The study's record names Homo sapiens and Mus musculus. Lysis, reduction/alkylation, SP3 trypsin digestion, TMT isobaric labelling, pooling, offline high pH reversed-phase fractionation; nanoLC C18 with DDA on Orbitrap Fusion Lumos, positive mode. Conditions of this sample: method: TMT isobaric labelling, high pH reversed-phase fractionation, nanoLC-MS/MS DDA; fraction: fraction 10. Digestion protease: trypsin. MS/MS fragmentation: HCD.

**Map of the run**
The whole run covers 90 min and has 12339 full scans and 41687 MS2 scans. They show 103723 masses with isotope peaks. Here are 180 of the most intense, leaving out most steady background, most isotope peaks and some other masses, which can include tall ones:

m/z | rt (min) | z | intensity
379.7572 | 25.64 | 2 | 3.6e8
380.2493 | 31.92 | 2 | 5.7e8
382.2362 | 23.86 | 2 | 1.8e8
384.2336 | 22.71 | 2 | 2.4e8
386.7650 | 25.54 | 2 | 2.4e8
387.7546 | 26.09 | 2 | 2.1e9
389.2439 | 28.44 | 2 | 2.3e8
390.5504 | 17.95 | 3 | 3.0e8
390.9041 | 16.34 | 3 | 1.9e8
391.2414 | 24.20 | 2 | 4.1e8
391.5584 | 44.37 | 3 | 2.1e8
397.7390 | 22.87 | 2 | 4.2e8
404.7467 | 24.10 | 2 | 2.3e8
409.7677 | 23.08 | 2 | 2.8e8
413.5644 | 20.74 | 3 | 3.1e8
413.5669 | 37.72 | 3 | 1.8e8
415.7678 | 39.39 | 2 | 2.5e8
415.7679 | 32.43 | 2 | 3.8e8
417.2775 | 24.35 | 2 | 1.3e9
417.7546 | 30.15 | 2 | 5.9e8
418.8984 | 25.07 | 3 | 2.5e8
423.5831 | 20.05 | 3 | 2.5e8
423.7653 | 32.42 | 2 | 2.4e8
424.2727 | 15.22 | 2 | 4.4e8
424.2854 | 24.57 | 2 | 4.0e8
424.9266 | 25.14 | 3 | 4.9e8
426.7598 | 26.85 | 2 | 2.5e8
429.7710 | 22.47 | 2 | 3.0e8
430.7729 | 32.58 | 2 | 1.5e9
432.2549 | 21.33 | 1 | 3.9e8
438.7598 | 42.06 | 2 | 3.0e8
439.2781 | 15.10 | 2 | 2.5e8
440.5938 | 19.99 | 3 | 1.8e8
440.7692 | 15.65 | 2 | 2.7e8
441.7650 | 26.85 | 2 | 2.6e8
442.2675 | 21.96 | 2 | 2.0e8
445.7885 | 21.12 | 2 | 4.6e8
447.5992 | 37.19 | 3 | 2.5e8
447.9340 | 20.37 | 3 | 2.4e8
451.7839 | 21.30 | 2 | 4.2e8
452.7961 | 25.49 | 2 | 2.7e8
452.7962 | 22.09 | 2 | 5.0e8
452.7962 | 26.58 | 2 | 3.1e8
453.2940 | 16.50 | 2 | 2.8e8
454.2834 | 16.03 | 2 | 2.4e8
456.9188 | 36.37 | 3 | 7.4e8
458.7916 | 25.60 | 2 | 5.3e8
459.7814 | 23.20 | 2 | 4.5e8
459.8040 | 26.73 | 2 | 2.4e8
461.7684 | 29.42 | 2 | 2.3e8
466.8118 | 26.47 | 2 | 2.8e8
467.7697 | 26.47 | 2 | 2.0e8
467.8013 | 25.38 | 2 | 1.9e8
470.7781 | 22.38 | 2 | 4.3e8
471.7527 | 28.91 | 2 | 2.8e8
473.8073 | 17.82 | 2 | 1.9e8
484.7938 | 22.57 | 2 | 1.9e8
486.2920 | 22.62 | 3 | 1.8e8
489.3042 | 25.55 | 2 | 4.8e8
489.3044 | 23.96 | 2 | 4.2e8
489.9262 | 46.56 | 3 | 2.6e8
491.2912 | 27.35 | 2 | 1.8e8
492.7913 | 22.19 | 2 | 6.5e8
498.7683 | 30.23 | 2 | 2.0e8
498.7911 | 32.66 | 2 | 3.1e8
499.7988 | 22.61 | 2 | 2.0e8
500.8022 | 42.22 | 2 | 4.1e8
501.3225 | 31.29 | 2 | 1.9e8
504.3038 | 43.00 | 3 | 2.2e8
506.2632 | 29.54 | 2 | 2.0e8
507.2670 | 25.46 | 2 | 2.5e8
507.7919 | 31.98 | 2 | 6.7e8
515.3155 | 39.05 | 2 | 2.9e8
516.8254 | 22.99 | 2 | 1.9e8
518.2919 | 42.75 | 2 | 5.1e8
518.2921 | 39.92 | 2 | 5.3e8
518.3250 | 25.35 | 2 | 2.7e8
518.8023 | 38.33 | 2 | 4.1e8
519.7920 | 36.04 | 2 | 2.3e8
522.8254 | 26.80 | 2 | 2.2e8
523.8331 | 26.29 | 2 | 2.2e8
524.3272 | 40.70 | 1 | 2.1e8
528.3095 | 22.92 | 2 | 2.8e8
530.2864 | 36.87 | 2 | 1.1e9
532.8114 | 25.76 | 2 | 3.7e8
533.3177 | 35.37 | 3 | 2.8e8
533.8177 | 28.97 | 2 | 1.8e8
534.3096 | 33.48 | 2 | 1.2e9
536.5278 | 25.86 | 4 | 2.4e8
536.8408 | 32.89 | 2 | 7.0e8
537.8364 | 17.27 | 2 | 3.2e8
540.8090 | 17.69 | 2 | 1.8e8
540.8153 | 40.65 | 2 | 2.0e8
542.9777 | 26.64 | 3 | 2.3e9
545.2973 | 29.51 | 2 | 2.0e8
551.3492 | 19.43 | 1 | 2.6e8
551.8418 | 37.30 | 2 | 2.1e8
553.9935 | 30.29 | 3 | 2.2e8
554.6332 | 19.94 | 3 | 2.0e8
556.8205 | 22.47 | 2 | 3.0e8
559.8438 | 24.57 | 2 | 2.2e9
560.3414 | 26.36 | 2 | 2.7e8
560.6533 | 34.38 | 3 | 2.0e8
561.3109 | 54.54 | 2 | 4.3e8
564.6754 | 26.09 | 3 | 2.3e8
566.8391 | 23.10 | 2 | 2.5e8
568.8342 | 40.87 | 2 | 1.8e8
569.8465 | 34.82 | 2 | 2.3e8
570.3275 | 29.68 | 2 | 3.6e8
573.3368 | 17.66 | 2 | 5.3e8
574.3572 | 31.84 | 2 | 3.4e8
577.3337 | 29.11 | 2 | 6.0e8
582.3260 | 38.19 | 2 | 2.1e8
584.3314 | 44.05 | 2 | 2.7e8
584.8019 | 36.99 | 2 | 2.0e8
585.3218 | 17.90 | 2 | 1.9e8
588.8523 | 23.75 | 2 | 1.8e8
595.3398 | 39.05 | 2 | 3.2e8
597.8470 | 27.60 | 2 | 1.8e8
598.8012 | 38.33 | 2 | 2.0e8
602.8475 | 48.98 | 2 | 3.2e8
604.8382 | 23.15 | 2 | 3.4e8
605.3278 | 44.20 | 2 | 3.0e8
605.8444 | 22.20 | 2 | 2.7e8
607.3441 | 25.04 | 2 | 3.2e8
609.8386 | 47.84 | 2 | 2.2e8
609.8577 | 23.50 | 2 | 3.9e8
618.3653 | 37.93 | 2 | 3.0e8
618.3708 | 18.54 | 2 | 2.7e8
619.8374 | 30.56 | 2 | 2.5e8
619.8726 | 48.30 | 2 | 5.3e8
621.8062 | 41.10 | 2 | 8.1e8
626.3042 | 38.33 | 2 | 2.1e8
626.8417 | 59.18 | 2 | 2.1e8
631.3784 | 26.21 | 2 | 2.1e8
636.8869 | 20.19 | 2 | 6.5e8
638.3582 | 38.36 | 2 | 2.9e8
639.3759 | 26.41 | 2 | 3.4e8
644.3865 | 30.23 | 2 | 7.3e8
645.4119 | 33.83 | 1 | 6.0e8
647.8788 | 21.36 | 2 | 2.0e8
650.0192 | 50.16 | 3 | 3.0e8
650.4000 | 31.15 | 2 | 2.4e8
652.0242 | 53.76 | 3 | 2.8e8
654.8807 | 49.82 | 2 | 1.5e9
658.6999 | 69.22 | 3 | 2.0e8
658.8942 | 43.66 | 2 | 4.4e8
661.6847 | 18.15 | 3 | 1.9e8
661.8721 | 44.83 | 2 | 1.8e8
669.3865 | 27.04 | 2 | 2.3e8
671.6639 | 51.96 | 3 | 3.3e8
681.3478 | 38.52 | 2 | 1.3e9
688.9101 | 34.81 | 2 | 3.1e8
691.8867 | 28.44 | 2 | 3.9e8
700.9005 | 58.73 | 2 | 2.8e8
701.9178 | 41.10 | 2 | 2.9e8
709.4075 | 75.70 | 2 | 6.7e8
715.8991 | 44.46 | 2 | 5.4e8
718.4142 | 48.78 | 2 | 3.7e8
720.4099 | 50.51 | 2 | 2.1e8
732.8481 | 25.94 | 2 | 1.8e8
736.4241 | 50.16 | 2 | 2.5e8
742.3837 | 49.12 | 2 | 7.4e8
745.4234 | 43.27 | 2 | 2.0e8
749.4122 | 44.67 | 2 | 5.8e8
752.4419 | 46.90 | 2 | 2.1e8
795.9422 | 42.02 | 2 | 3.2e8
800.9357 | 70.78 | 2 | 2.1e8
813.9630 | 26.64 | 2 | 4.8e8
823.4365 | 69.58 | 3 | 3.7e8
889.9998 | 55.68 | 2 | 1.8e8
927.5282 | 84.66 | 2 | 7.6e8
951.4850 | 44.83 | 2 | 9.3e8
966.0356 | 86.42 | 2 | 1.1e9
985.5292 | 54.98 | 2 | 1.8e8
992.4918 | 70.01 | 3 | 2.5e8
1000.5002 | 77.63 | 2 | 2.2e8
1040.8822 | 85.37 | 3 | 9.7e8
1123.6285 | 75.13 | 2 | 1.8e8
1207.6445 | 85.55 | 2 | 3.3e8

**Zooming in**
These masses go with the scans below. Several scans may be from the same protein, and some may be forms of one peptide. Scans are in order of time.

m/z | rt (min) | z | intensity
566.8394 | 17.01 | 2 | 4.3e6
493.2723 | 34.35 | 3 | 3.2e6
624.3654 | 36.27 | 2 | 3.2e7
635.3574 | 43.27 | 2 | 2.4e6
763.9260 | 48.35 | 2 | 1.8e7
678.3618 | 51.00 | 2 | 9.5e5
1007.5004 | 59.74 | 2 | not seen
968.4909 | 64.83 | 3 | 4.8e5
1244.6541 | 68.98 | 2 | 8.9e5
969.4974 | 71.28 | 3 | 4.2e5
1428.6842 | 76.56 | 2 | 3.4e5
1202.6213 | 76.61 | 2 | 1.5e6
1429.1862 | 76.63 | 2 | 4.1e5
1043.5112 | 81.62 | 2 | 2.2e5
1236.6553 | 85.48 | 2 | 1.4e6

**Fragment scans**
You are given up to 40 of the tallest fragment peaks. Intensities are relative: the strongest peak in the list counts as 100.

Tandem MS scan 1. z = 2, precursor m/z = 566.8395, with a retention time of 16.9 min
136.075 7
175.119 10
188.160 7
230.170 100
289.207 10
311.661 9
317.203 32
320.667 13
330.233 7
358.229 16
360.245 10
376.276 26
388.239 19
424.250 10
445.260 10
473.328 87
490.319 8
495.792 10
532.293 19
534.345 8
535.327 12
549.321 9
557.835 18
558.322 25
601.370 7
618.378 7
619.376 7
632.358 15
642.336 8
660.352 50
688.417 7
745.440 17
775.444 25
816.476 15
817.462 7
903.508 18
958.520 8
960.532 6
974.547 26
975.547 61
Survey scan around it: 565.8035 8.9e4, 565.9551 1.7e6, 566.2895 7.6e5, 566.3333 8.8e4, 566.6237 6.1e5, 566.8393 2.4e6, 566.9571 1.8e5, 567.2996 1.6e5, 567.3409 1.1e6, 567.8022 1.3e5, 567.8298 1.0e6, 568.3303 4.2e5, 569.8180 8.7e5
Rank 1: (tmt)-SAGSQPK(tmt)
Confidence: firm, 99%
Competing matches: none
Protein: Mortality factor 4-like protein 2 (Morf4l2, Q9R0Q4)
Matched peaks: 230.170: tag ion, 289.207: a1, 317.203: b1, 360.245: a2, 376.276: y1, 388.239: b2, 445.260: b3, 473.328: y2, 532.293: b4, 557.835: precursor-H2O++, 558.322: precursor-NH3++, 632.358: a5, 642.336: b5-H2O, 660.352: b5, 688.417: y4, 745.440: y5, 816.476: y6

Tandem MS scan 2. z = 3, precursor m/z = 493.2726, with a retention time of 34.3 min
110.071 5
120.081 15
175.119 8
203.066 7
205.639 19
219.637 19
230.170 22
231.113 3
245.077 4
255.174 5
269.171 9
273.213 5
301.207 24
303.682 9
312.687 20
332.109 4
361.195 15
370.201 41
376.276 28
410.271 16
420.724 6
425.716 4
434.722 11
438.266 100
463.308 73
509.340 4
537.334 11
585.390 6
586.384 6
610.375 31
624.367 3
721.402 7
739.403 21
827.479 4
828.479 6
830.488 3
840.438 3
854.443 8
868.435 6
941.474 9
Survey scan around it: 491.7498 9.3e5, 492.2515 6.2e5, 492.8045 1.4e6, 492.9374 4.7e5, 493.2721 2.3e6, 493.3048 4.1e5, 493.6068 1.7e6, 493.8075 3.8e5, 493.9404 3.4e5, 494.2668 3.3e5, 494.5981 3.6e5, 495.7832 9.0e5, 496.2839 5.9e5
Rank 1: (tmt)-AHVSDEFSK(tmt)
Confidence: firm, 99%
Competing matches: none
Protein: Reticulon-4 (Rtn4, Q99P72)
Matched peaks: 110.071: Imm-H, 120.081: Imm-F, 203.066: internal SD, 219.637: b2++, 230.170: tag ion, 245.077: internal DE, 269.171: b3++, 273.213: a1, 301.207: b1, 303.682: b4-H2O++, 312.687: b4++, 332.109: internal SDE, 361.195: b5-H2O++, 370.201: b5++, 376.276: y1, 410.271: a2, 425.716: b6-H2O++, 434.722: b6++, 438.266: b2, 463.308: y2, 509.340: a3, 537.334: b3, 610.375: y3, 624.367: b4, 721.402: y4-H2O, 739.403: precursor++, 840.438: a6, 854.443: y5, 868.435: b6, 941.474: y6

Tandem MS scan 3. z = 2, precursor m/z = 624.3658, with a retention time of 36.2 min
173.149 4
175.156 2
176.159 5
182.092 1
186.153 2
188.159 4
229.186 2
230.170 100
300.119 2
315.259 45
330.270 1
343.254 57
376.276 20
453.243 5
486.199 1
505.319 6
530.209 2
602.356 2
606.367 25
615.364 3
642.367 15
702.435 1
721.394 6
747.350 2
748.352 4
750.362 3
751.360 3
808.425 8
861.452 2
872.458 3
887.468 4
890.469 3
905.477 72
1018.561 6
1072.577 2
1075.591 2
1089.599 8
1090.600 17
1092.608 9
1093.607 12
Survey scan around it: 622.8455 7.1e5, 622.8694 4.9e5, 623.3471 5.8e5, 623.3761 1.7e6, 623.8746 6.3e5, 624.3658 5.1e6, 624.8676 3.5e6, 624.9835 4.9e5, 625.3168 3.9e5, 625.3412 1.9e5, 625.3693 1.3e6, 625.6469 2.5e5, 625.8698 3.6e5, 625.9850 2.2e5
Rank 1: (tmt)-LPSDTEK(tmt)
Confidence: firm, 99%
Competing matches: none
Protein: Reticulon-4 (Rtn4, Q99P72)
Matched peaks: 230.170: tag ion, 300.119: internal PSD, 315.259: a1, 343.254: b1, 376.276: y1, 453.243: y6++, 505.319: y2, 530.209: internal PSDTE, 606.367: y3, 615.364: precursor-H2O++, 642.367: b4, 721.394: y4, 808.425: y5, 872.458: b6, 887.468: y6-H2O, 905.477: y6

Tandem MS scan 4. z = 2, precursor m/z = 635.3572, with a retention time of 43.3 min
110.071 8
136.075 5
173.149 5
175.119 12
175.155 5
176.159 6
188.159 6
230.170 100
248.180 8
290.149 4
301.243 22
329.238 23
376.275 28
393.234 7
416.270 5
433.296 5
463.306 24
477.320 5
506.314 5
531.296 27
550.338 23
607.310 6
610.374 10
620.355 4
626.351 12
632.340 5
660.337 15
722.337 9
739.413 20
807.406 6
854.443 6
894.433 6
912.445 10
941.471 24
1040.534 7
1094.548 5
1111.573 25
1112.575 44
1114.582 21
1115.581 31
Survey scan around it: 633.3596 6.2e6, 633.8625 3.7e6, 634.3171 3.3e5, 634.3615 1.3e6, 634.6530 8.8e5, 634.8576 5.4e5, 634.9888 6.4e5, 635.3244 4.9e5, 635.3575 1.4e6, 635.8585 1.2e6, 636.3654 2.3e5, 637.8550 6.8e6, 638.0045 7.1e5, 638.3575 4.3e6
Relative to scan 2, this peptide measures about 208.10 Da lighter. The peaks in common include that scan's y1, y2, y3, y5 and y6. Moved by the same mass: scan 2's b3 to 329.238 (b1 here), b4 to 416.270 (b2 here), b6 to 660.337 (b4 here).
Rank 1: (tmt)-VSDEFSK(tmt)
Confidence: firm, 99%
Competing matches: none
Protein: Reticulon-4 (Rtn4, Q99P72)
Matched peaks: 230.170: tag ion, 301.243: a1, 329.238: b1, 376.275: y1, 416.270: b2, 463.306: y2, 531.296: b3, 610.374: y3, 626.351: precursor-H2O++, 632.340: a4, 660.337: b4, 739.413: y4, 807.406: b5, 854.443: y5, 894.433: b6, 941.471: y6

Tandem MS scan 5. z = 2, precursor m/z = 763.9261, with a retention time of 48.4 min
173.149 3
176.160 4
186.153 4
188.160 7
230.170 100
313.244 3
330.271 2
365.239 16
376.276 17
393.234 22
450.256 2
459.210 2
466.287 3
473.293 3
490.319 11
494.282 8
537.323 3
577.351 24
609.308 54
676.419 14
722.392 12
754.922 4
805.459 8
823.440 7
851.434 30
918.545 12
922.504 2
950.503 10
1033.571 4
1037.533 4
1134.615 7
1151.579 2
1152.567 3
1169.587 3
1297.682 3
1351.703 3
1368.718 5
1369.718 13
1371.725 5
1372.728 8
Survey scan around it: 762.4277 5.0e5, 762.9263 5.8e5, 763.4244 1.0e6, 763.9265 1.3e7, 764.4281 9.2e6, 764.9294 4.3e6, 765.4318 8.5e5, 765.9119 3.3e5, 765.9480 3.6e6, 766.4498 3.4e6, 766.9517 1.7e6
Rank 1: (tmt)-YTDLEVSNK(tmt)
Confidence: firm, 99%
Competing matches: none
Protein: Reticulon-4 (Rtn4, Q99P72)
Matched peaks: 230.170: tag ion, 365.239: a1, 376.276: y1, 393.234: b1, 459.210: internal TDLE, 466.287: a2, 473.293: y2-NH3, 490.319: y2, 494.282: b2, 577.351: y3, 609.308: b3, 676.419: y4, 722.392: b4, 754.922: precursor-H2O++, 805.459: y5, 823.440: a5, 851.434: b5, 918.545: y6, 922.504: a6, 950.503: b6, 1033.571: y7, 1037.533: b7, 1134.615: y8, 1151.579: b8

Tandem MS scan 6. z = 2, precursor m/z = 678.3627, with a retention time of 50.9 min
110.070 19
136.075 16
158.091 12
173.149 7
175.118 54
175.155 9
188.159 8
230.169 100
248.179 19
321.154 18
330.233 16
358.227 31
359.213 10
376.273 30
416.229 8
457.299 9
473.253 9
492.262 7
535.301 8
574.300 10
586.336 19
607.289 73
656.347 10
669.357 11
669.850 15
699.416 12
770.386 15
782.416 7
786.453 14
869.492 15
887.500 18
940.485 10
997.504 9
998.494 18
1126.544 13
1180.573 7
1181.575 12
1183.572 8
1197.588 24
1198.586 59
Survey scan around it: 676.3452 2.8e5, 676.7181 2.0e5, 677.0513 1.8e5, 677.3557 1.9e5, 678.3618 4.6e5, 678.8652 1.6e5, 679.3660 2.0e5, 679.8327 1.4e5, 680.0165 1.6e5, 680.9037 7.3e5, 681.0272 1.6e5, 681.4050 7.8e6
Rank 1: (tmt)-QVELSTMYR
Confidence: firm, 99%
Competing matches: none
Protein: Glutamate receptor ionotropic, NMDA 1 (Grin1, P35438)
Matched peaks: 136.075: Imm-Y, 158.091: y1-NH3, 175.118: y1, 230.169: tag ion, 321.154: y2-NH3, 330.233: a1, 358.227: b1, 457.299: b2, 586.336: b3, 669.357: precursor-H2O++, 669.850: precursor-NH3++, 699.416: b4, 770.386: y6, 786.453: b5, 869.492: b6-H2O, 887.500: b6, 998.494: y8

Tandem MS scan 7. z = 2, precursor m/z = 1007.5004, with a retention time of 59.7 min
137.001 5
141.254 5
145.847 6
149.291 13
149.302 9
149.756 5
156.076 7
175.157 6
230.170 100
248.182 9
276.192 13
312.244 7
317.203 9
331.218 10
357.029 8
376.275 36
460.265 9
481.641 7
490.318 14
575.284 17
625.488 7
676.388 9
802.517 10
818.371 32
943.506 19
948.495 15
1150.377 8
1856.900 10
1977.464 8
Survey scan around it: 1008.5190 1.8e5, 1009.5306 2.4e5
Rank 1: (tmt)-TEDQDLMTSSWNK(tmt) selected as M+1
Confidence: firm, 99%
Competing matches: none
Protein: Lysine-specific demethylase 7A (Kdm7a, Q3UWM4)
Matched peaks: 230.170: tag ion, 331.218: b1, 376.275: y1, 460.265: b2, 490.318: y2, 575.284: b3, 676.388: y3, 818.371: b5

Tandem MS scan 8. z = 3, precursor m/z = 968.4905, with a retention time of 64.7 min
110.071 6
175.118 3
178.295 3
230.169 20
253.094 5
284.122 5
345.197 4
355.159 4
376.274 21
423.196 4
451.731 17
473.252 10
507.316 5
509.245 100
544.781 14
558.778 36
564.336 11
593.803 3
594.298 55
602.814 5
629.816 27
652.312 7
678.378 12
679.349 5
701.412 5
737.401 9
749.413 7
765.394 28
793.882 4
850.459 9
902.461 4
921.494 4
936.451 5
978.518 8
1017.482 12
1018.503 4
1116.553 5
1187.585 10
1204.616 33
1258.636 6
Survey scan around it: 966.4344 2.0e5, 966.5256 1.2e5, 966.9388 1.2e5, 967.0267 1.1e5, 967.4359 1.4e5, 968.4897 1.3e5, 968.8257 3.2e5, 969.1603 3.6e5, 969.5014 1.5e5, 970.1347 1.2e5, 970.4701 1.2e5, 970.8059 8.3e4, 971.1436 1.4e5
Rank 1: (tmt)-DYSGLHDVAAVGDGLPEGATANGMK(tmt)
Confidence: firm, 99%
Competing matches: none
Protein: Solute carrier family 22 member 23 (Slc22a23, Q3UHH2)
Matched peaks: 110.071: Imm-H, 230.169: tag ion, 253.094: internal HD, 284.122: internal PEG, 345.197: b1, 355.159: internal PEGA, 376.274: y1, 423.196: internal GLHD, 451.731: b6++, 507.316: y2, 509.245: b7++, 558.778: b8++, 564.336: y3, 593.803: y10-H2O++, 594.298: b9++, 602.814: y10++, 629.816: b10++, 652.312: b4, 678.378: y4, 679.349: b11++, 737.401: a5, 749.413: y5, 765.394: b5, 793.882: b14++, 850.459: y6, 902.461: b6, 921.494: y7, 978.518: y8, 1017.482: b7, 1018.503: b19-H2O++, 1116.553: b8, 1187.585: b9, 1204.616: y10, 1258.636: b10

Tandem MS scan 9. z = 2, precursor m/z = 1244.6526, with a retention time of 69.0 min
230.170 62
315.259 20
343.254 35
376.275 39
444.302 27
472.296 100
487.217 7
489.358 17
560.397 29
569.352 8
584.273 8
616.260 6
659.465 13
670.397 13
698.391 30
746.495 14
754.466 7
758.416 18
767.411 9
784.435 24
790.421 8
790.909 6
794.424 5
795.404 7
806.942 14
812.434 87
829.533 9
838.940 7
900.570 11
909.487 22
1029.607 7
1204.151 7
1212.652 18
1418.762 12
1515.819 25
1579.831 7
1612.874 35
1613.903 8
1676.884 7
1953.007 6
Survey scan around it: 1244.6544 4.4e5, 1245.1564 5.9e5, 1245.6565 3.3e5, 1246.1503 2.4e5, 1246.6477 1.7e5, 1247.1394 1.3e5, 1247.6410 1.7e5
Rank 1: (tmt)-LEPENPPPYEEAM(ox)SVALK(tmt)
Confidence: firm, 99%
Competing matches: none
Protein: Reticulon-4 (Rtn4, Q99P72)
Matched peaks: 230.170: tag ion, 315.259: a1, 343.254: b1, 376.275: y1, 444.302: a2, 472.296: b2, 487.217: internal PPYE, 489.358: y2, 560.397: y3, 569.352: b3, 584.273: internal PPPYE, 616.260: internal PPYEE, 659.465: y4, 670.397: a4, 698.391: b4, 746.495: y5, 758.416: y12-CH4SO++, 784.435: a5, 790.421: y12++, 794.424: b5-H2O, 795.404: b5-NH3, 806.942: y13-CH4SO++, 812.434: b5, 829.533: y6-CH4SO, 838.940: y13++, 900.570: y7-CH4SO, 909.487: b6, 1029.607: y8-CH4SO, 1212.652: precursor-CH4SO++, 1418.762: y11-CH4SO, 1515.819: y12-CH4SO, 1579.831: y12, 1612.874: y13-CH4SO, 1676.884: y13, 1953.007: y16-CH4SO

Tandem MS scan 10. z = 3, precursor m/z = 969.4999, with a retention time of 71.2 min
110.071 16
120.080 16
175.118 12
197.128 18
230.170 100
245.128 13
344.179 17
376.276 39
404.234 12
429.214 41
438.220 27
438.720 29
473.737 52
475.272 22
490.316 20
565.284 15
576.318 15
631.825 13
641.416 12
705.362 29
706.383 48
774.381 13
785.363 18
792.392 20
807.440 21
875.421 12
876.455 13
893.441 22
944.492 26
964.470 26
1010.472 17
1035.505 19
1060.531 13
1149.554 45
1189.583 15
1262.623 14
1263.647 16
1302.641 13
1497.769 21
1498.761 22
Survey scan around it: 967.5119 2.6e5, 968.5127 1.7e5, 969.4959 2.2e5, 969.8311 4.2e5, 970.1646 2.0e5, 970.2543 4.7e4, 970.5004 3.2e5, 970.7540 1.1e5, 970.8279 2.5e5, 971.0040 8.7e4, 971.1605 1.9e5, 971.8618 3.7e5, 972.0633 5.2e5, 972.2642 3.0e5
Rank 1: (tmt)-SSATESTAANIFPVLEDHTSENK(tmt)
Confidence: firm, 99%
Competing matches: none
Protein: Reticulon-4 (Rtn4, Q99P72)
Matched peaks: 110.071: Imm-H, 120.080: Imm-F, 197.128: internal PV, 230.170: tag ion, 245.128: internal FP, 376.276: y1, 404.234: b2, 475.272: b3, 490.316: y2, 576.318: b4, 705.362: b5, 706.383: y4, 774.381: b6-H2O, 792.392: b6, 807.440: y5, 875.421: b7-H2O, 893.441: b7, 944.492: y6, 964.470: b8, 1035.505: b9, 1149.554: b10, 1262.623: b11, 1497.769: y11, 1498.761: y11 isotope

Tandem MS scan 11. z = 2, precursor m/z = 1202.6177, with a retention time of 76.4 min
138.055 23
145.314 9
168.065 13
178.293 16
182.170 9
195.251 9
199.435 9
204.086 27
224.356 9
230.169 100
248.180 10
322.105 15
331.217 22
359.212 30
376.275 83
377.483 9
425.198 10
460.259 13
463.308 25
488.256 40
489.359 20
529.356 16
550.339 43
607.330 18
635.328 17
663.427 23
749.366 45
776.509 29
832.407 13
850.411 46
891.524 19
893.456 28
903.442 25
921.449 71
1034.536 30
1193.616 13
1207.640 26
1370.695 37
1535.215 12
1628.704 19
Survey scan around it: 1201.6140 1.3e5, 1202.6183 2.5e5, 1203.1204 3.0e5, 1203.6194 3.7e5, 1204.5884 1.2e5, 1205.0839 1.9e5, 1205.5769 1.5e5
Rank 1: (tmt)-EEFNTAIYSNDDLLSSK(tmt)
Confidence: firm, 99%
Competing matches: none
Protein: Reticulon-4 (Rtn4, Q99P72)
Matched peaks: 230.169: tag ion, 331.217: a1, 359.212: b1, 376.275: y1, 460.259: a2, 463.308: y2, 488.256: b2, 550.339: y3, 607.330: a3, 635.328: b3, 663.427: y4, 749.366: b4, 776.509: y5, 832.407: b5-H2O, 850.411: b5, 891.524: y6, 893.456: a6, 903.442: b6-H2O, 921.449: b6, 1034.536: b7, 1193.616: precursor-H2O++, 1207.640: y9, 1370.695: y10, 1628.704: b12

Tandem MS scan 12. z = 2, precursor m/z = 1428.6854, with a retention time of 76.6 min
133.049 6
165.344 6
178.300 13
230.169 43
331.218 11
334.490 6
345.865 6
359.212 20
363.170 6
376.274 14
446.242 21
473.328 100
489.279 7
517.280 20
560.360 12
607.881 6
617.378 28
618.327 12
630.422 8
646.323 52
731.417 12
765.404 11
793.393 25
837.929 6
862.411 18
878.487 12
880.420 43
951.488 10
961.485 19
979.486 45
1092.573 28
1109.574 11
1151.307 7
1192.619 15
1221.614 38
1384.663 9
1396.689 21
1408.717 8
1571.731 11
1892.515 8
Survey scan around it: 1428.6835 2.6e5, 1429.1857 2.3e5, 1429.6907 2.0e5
Rank 1: (tmt)-ESAEFSVLEYSEM(ox)GSSFNGSPK(tmt)
Confidence: firm, 99%
Competing matches: none
Protein: Reticulon-4 (Rtn4, Q99P72)
Matched peaks: 230.169: tag ion, 331.218: a1, 359.212: b1, 376.274: y1, 446.242: b2, 473.328: y2, 489.279: a3, 517.280: b3, 560.360: y3, 617.378: y4, 618.327: a4, 646.323: b4, 731.417: y5, 793.393: b5, 862.411: b6-H2O, 878.487: y6, 880.420: b6, 951.488: a7, 961.485: b7-H2O, 979.486: b7, 1092.573: b8, 1109.574: y9, 1192.619: y10-CH4SO, 1221.614: b9, 1384.663: b10, 1396.689: precursor-CH4SO++

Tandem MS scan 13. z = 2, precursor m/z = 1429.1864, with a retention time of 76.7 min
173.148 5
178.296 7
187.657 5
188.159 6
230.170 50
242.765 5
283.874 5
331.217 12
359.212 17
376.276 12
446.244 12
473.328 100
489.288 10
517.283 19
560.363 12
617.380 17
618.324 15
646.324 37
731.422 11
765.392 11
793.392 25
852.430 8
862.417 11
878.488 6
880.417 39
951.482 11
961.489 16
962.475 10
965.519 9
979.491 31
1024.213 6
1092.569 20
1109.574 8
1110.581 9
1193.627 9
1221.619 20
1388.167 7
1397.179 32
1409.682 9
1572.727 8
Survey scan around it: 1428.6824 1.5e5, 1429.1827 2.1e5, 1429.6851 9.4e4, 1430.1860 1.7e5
Rank 1: (tmt)-ESAEFSVLEYSEM(ox)GSSFNGSPK(tmt) selected as M+1
Confidence: firm, 99%
Competing matches: none
Protein: Reticulon-4 (Rtn4, Q99P72)
Matched peaks: 230.170: tag ion, 331.217: a1, 359.212: b1, 376.276: y1, 446.244: b2, 473.328: y2, 489.288: a3, 517.283: b3, 560.363: y3, 617.380: y4, 618.324: a4, 646.324: b4, 731.422: y5, 765.392: a5, 793.392: b5, 852.430: a6, 862.417: b6-H2O, 878.488: y6, 880.417: b6, 961.489: b7-H2O, 965.519: y7, 979.491: b7, 1092.569: b8, 1109.574: y9, 1110.581: y9 isotope, 1193.627: a9, 1221.619: b9

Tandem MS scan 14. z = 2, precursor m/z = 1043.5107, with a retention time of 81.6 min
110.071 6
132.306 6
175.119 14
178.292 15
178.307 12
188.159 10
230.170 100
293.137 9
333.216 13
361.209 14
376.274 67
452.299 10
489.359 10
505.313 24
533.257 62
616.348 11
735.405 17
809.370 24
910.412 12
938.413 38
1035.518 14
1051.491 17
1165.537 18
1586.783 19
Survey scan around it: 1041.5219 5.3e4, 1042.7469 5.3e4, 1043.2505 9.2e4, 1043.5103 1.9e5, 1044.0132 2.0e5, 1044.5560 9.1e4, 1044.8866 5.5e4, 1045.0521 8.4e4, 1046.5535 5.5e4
Rank 1: (tmt)-MGDFEEINWTEEK(tmt)
Confidence: firm, 99%
Competing matches: none
Protein: GON-4-like protein (Gon4l, Q9DB00)
Matched peaks: 230.170: tag ion, 333.216: a1, 361.209: b1, 376.274: y1, 505.313: y2, 533.257: b3, 616.348: y3-H2O, 735.405: y4, 809.370: b5, 910.412: a6, 938.413: b6, 1035.518: y6, 1051.491: b7, 1165.537: b8

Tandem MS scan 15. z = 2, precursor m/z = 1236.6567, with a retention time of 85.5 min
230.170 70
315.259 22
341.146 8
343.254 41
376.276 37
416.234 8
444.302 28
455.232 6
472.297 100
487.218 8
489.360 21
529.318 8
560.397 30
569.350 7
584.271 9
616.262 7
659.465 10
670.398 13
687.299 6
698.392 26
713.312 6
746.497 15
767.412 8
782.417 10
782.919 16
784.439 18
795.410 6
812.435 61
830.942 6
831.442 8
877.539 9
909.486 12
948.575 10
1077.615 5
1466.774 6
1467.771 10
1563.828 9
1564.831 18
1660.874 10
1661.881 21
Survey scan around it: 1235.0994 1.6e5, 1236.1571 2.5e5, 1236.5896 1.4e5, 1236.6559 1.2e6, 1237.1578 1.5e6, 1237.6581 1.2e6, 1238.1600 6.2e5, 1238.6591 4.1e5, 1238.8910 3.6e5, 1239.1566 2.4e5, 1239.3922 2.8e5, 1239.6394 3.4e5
Against scan 9, the neutral mass is about 15.99 Da lighter. Shared peaks include scan 9's b4, b5, b6, y1, y2, y3, y4 and y5. Shifted by that mass, divided by the ion's charge: scan 9's y12 to 1563.828, y12++ to 782.417, y13 to 1660.874, y13++ to 830.942.
Rank 1: (tmt)-LEPENPPPYEEAMSVALK(tmt)
Confidence: firm, 99%
Competing matches: none
Protein: Reticulon-4 (Rtn4, Q99P72)
Matched peaks: 230.170: tag ion, 315.259: a1, 341.146: internal PEN, 343.254: b1, 376.276: y1, 444.302: a2, 455.232: internal PPPY, 472.297: b2, 487.218: internal PPYE, 489.360: y2, 560.397: y3, 569.350: b3, 584.271: internal PPPYE, 616.262: internal PPYEE, 659.465: y4, 670.398: a4, 687.299: internal PPYEEA, 698.392: b4, 713.312: internal PPPYEE, 746.497: y5, 782.417: y12++, 782.919: y12++ isotope, 784.439: a5, 795.410: b5-NH3, 812.435: b5, 830.942: y13++, 831.442: y13++ isotope, 877.539: y6, 909.486: b6, 948.575: y7, 1077.615: y8, 1466.774: y11, 1467.771: y11 isotope, 1563.828: y12, 1660.874: y13

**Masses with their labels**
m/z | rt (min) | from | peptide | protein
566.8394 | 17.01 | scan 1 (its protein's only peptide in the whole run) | (tmt)-SAGSQPK(tmt) | Morf4l2 (rests on one peptide)
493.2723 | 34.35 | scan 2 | (tmt)-AHVSDEFSK(tmt) | Rtn4
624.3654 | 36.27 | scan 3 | (tmt)-LPSDTEK(tmt) | Rtn4
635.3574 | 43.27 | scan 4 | (tmt)-VSDEFSK(tmt) | Rtn4
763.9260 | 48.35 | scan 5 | (tmt)-YTDLEVSNK(tmt) | Rtn4
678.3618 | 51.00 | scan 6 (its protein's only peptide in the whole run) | (tmt)-QVELSTMYR | Grin1 (rests on one peptide)
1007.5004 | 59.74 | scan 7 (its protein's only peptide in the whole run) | (tmt)-TEDQDLMTSSWNK(tmt) selected as M+1 | Kdm7a (rests on one peptide)
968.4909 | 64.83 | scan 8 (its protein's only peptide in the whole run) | (tmt)-DYSGLHDVAAVGDGLPEGATANGMK(tmt) | Slc22a23 (rests on one peptide)
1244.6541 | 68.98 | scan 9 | (tmt)-LEPENPPPYEEAM(ox)SVALK(tmt) | Rtn4
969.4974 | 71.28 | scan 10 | (tmt)-SSATESTAANIFPVLEDHTSENK(tmt) | Rtn4
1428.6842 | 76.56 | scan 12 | (tmt)-ESAEFSVLEYSEM(ox)GSSFNGSPK(tmt) | Rtn4
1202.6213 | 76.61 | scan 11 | (tmt)-EEFNTAIYSNDDLLSSK(tmt) | Rtn4
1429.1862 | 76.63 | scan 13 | (tmt)-ESAEFSVLEYSEM(ox)GSSFNGSPK(tmt) selected as M+1 | Rtn4
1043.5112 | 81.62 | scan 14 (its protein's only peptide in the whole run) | (tmt)-MGDFEEINWTEEK(tmt) | Gon4l (rests on one peptide)
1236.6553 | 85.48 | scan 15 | (tmt)-LEPENPPPYEEAMSVALK(tmt) | Rtn4

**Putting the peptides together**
- Scans 2, 3, 4, 5, 9, 10, 11, 12, 13 and 15: 8 peptides of Reticulon-4 (Rtn4, Q99P72). These scans cover residues 272-293, 448-470, 630-647, 809-825, 861-869, 902-910 and 951-957 of its 1162 residues.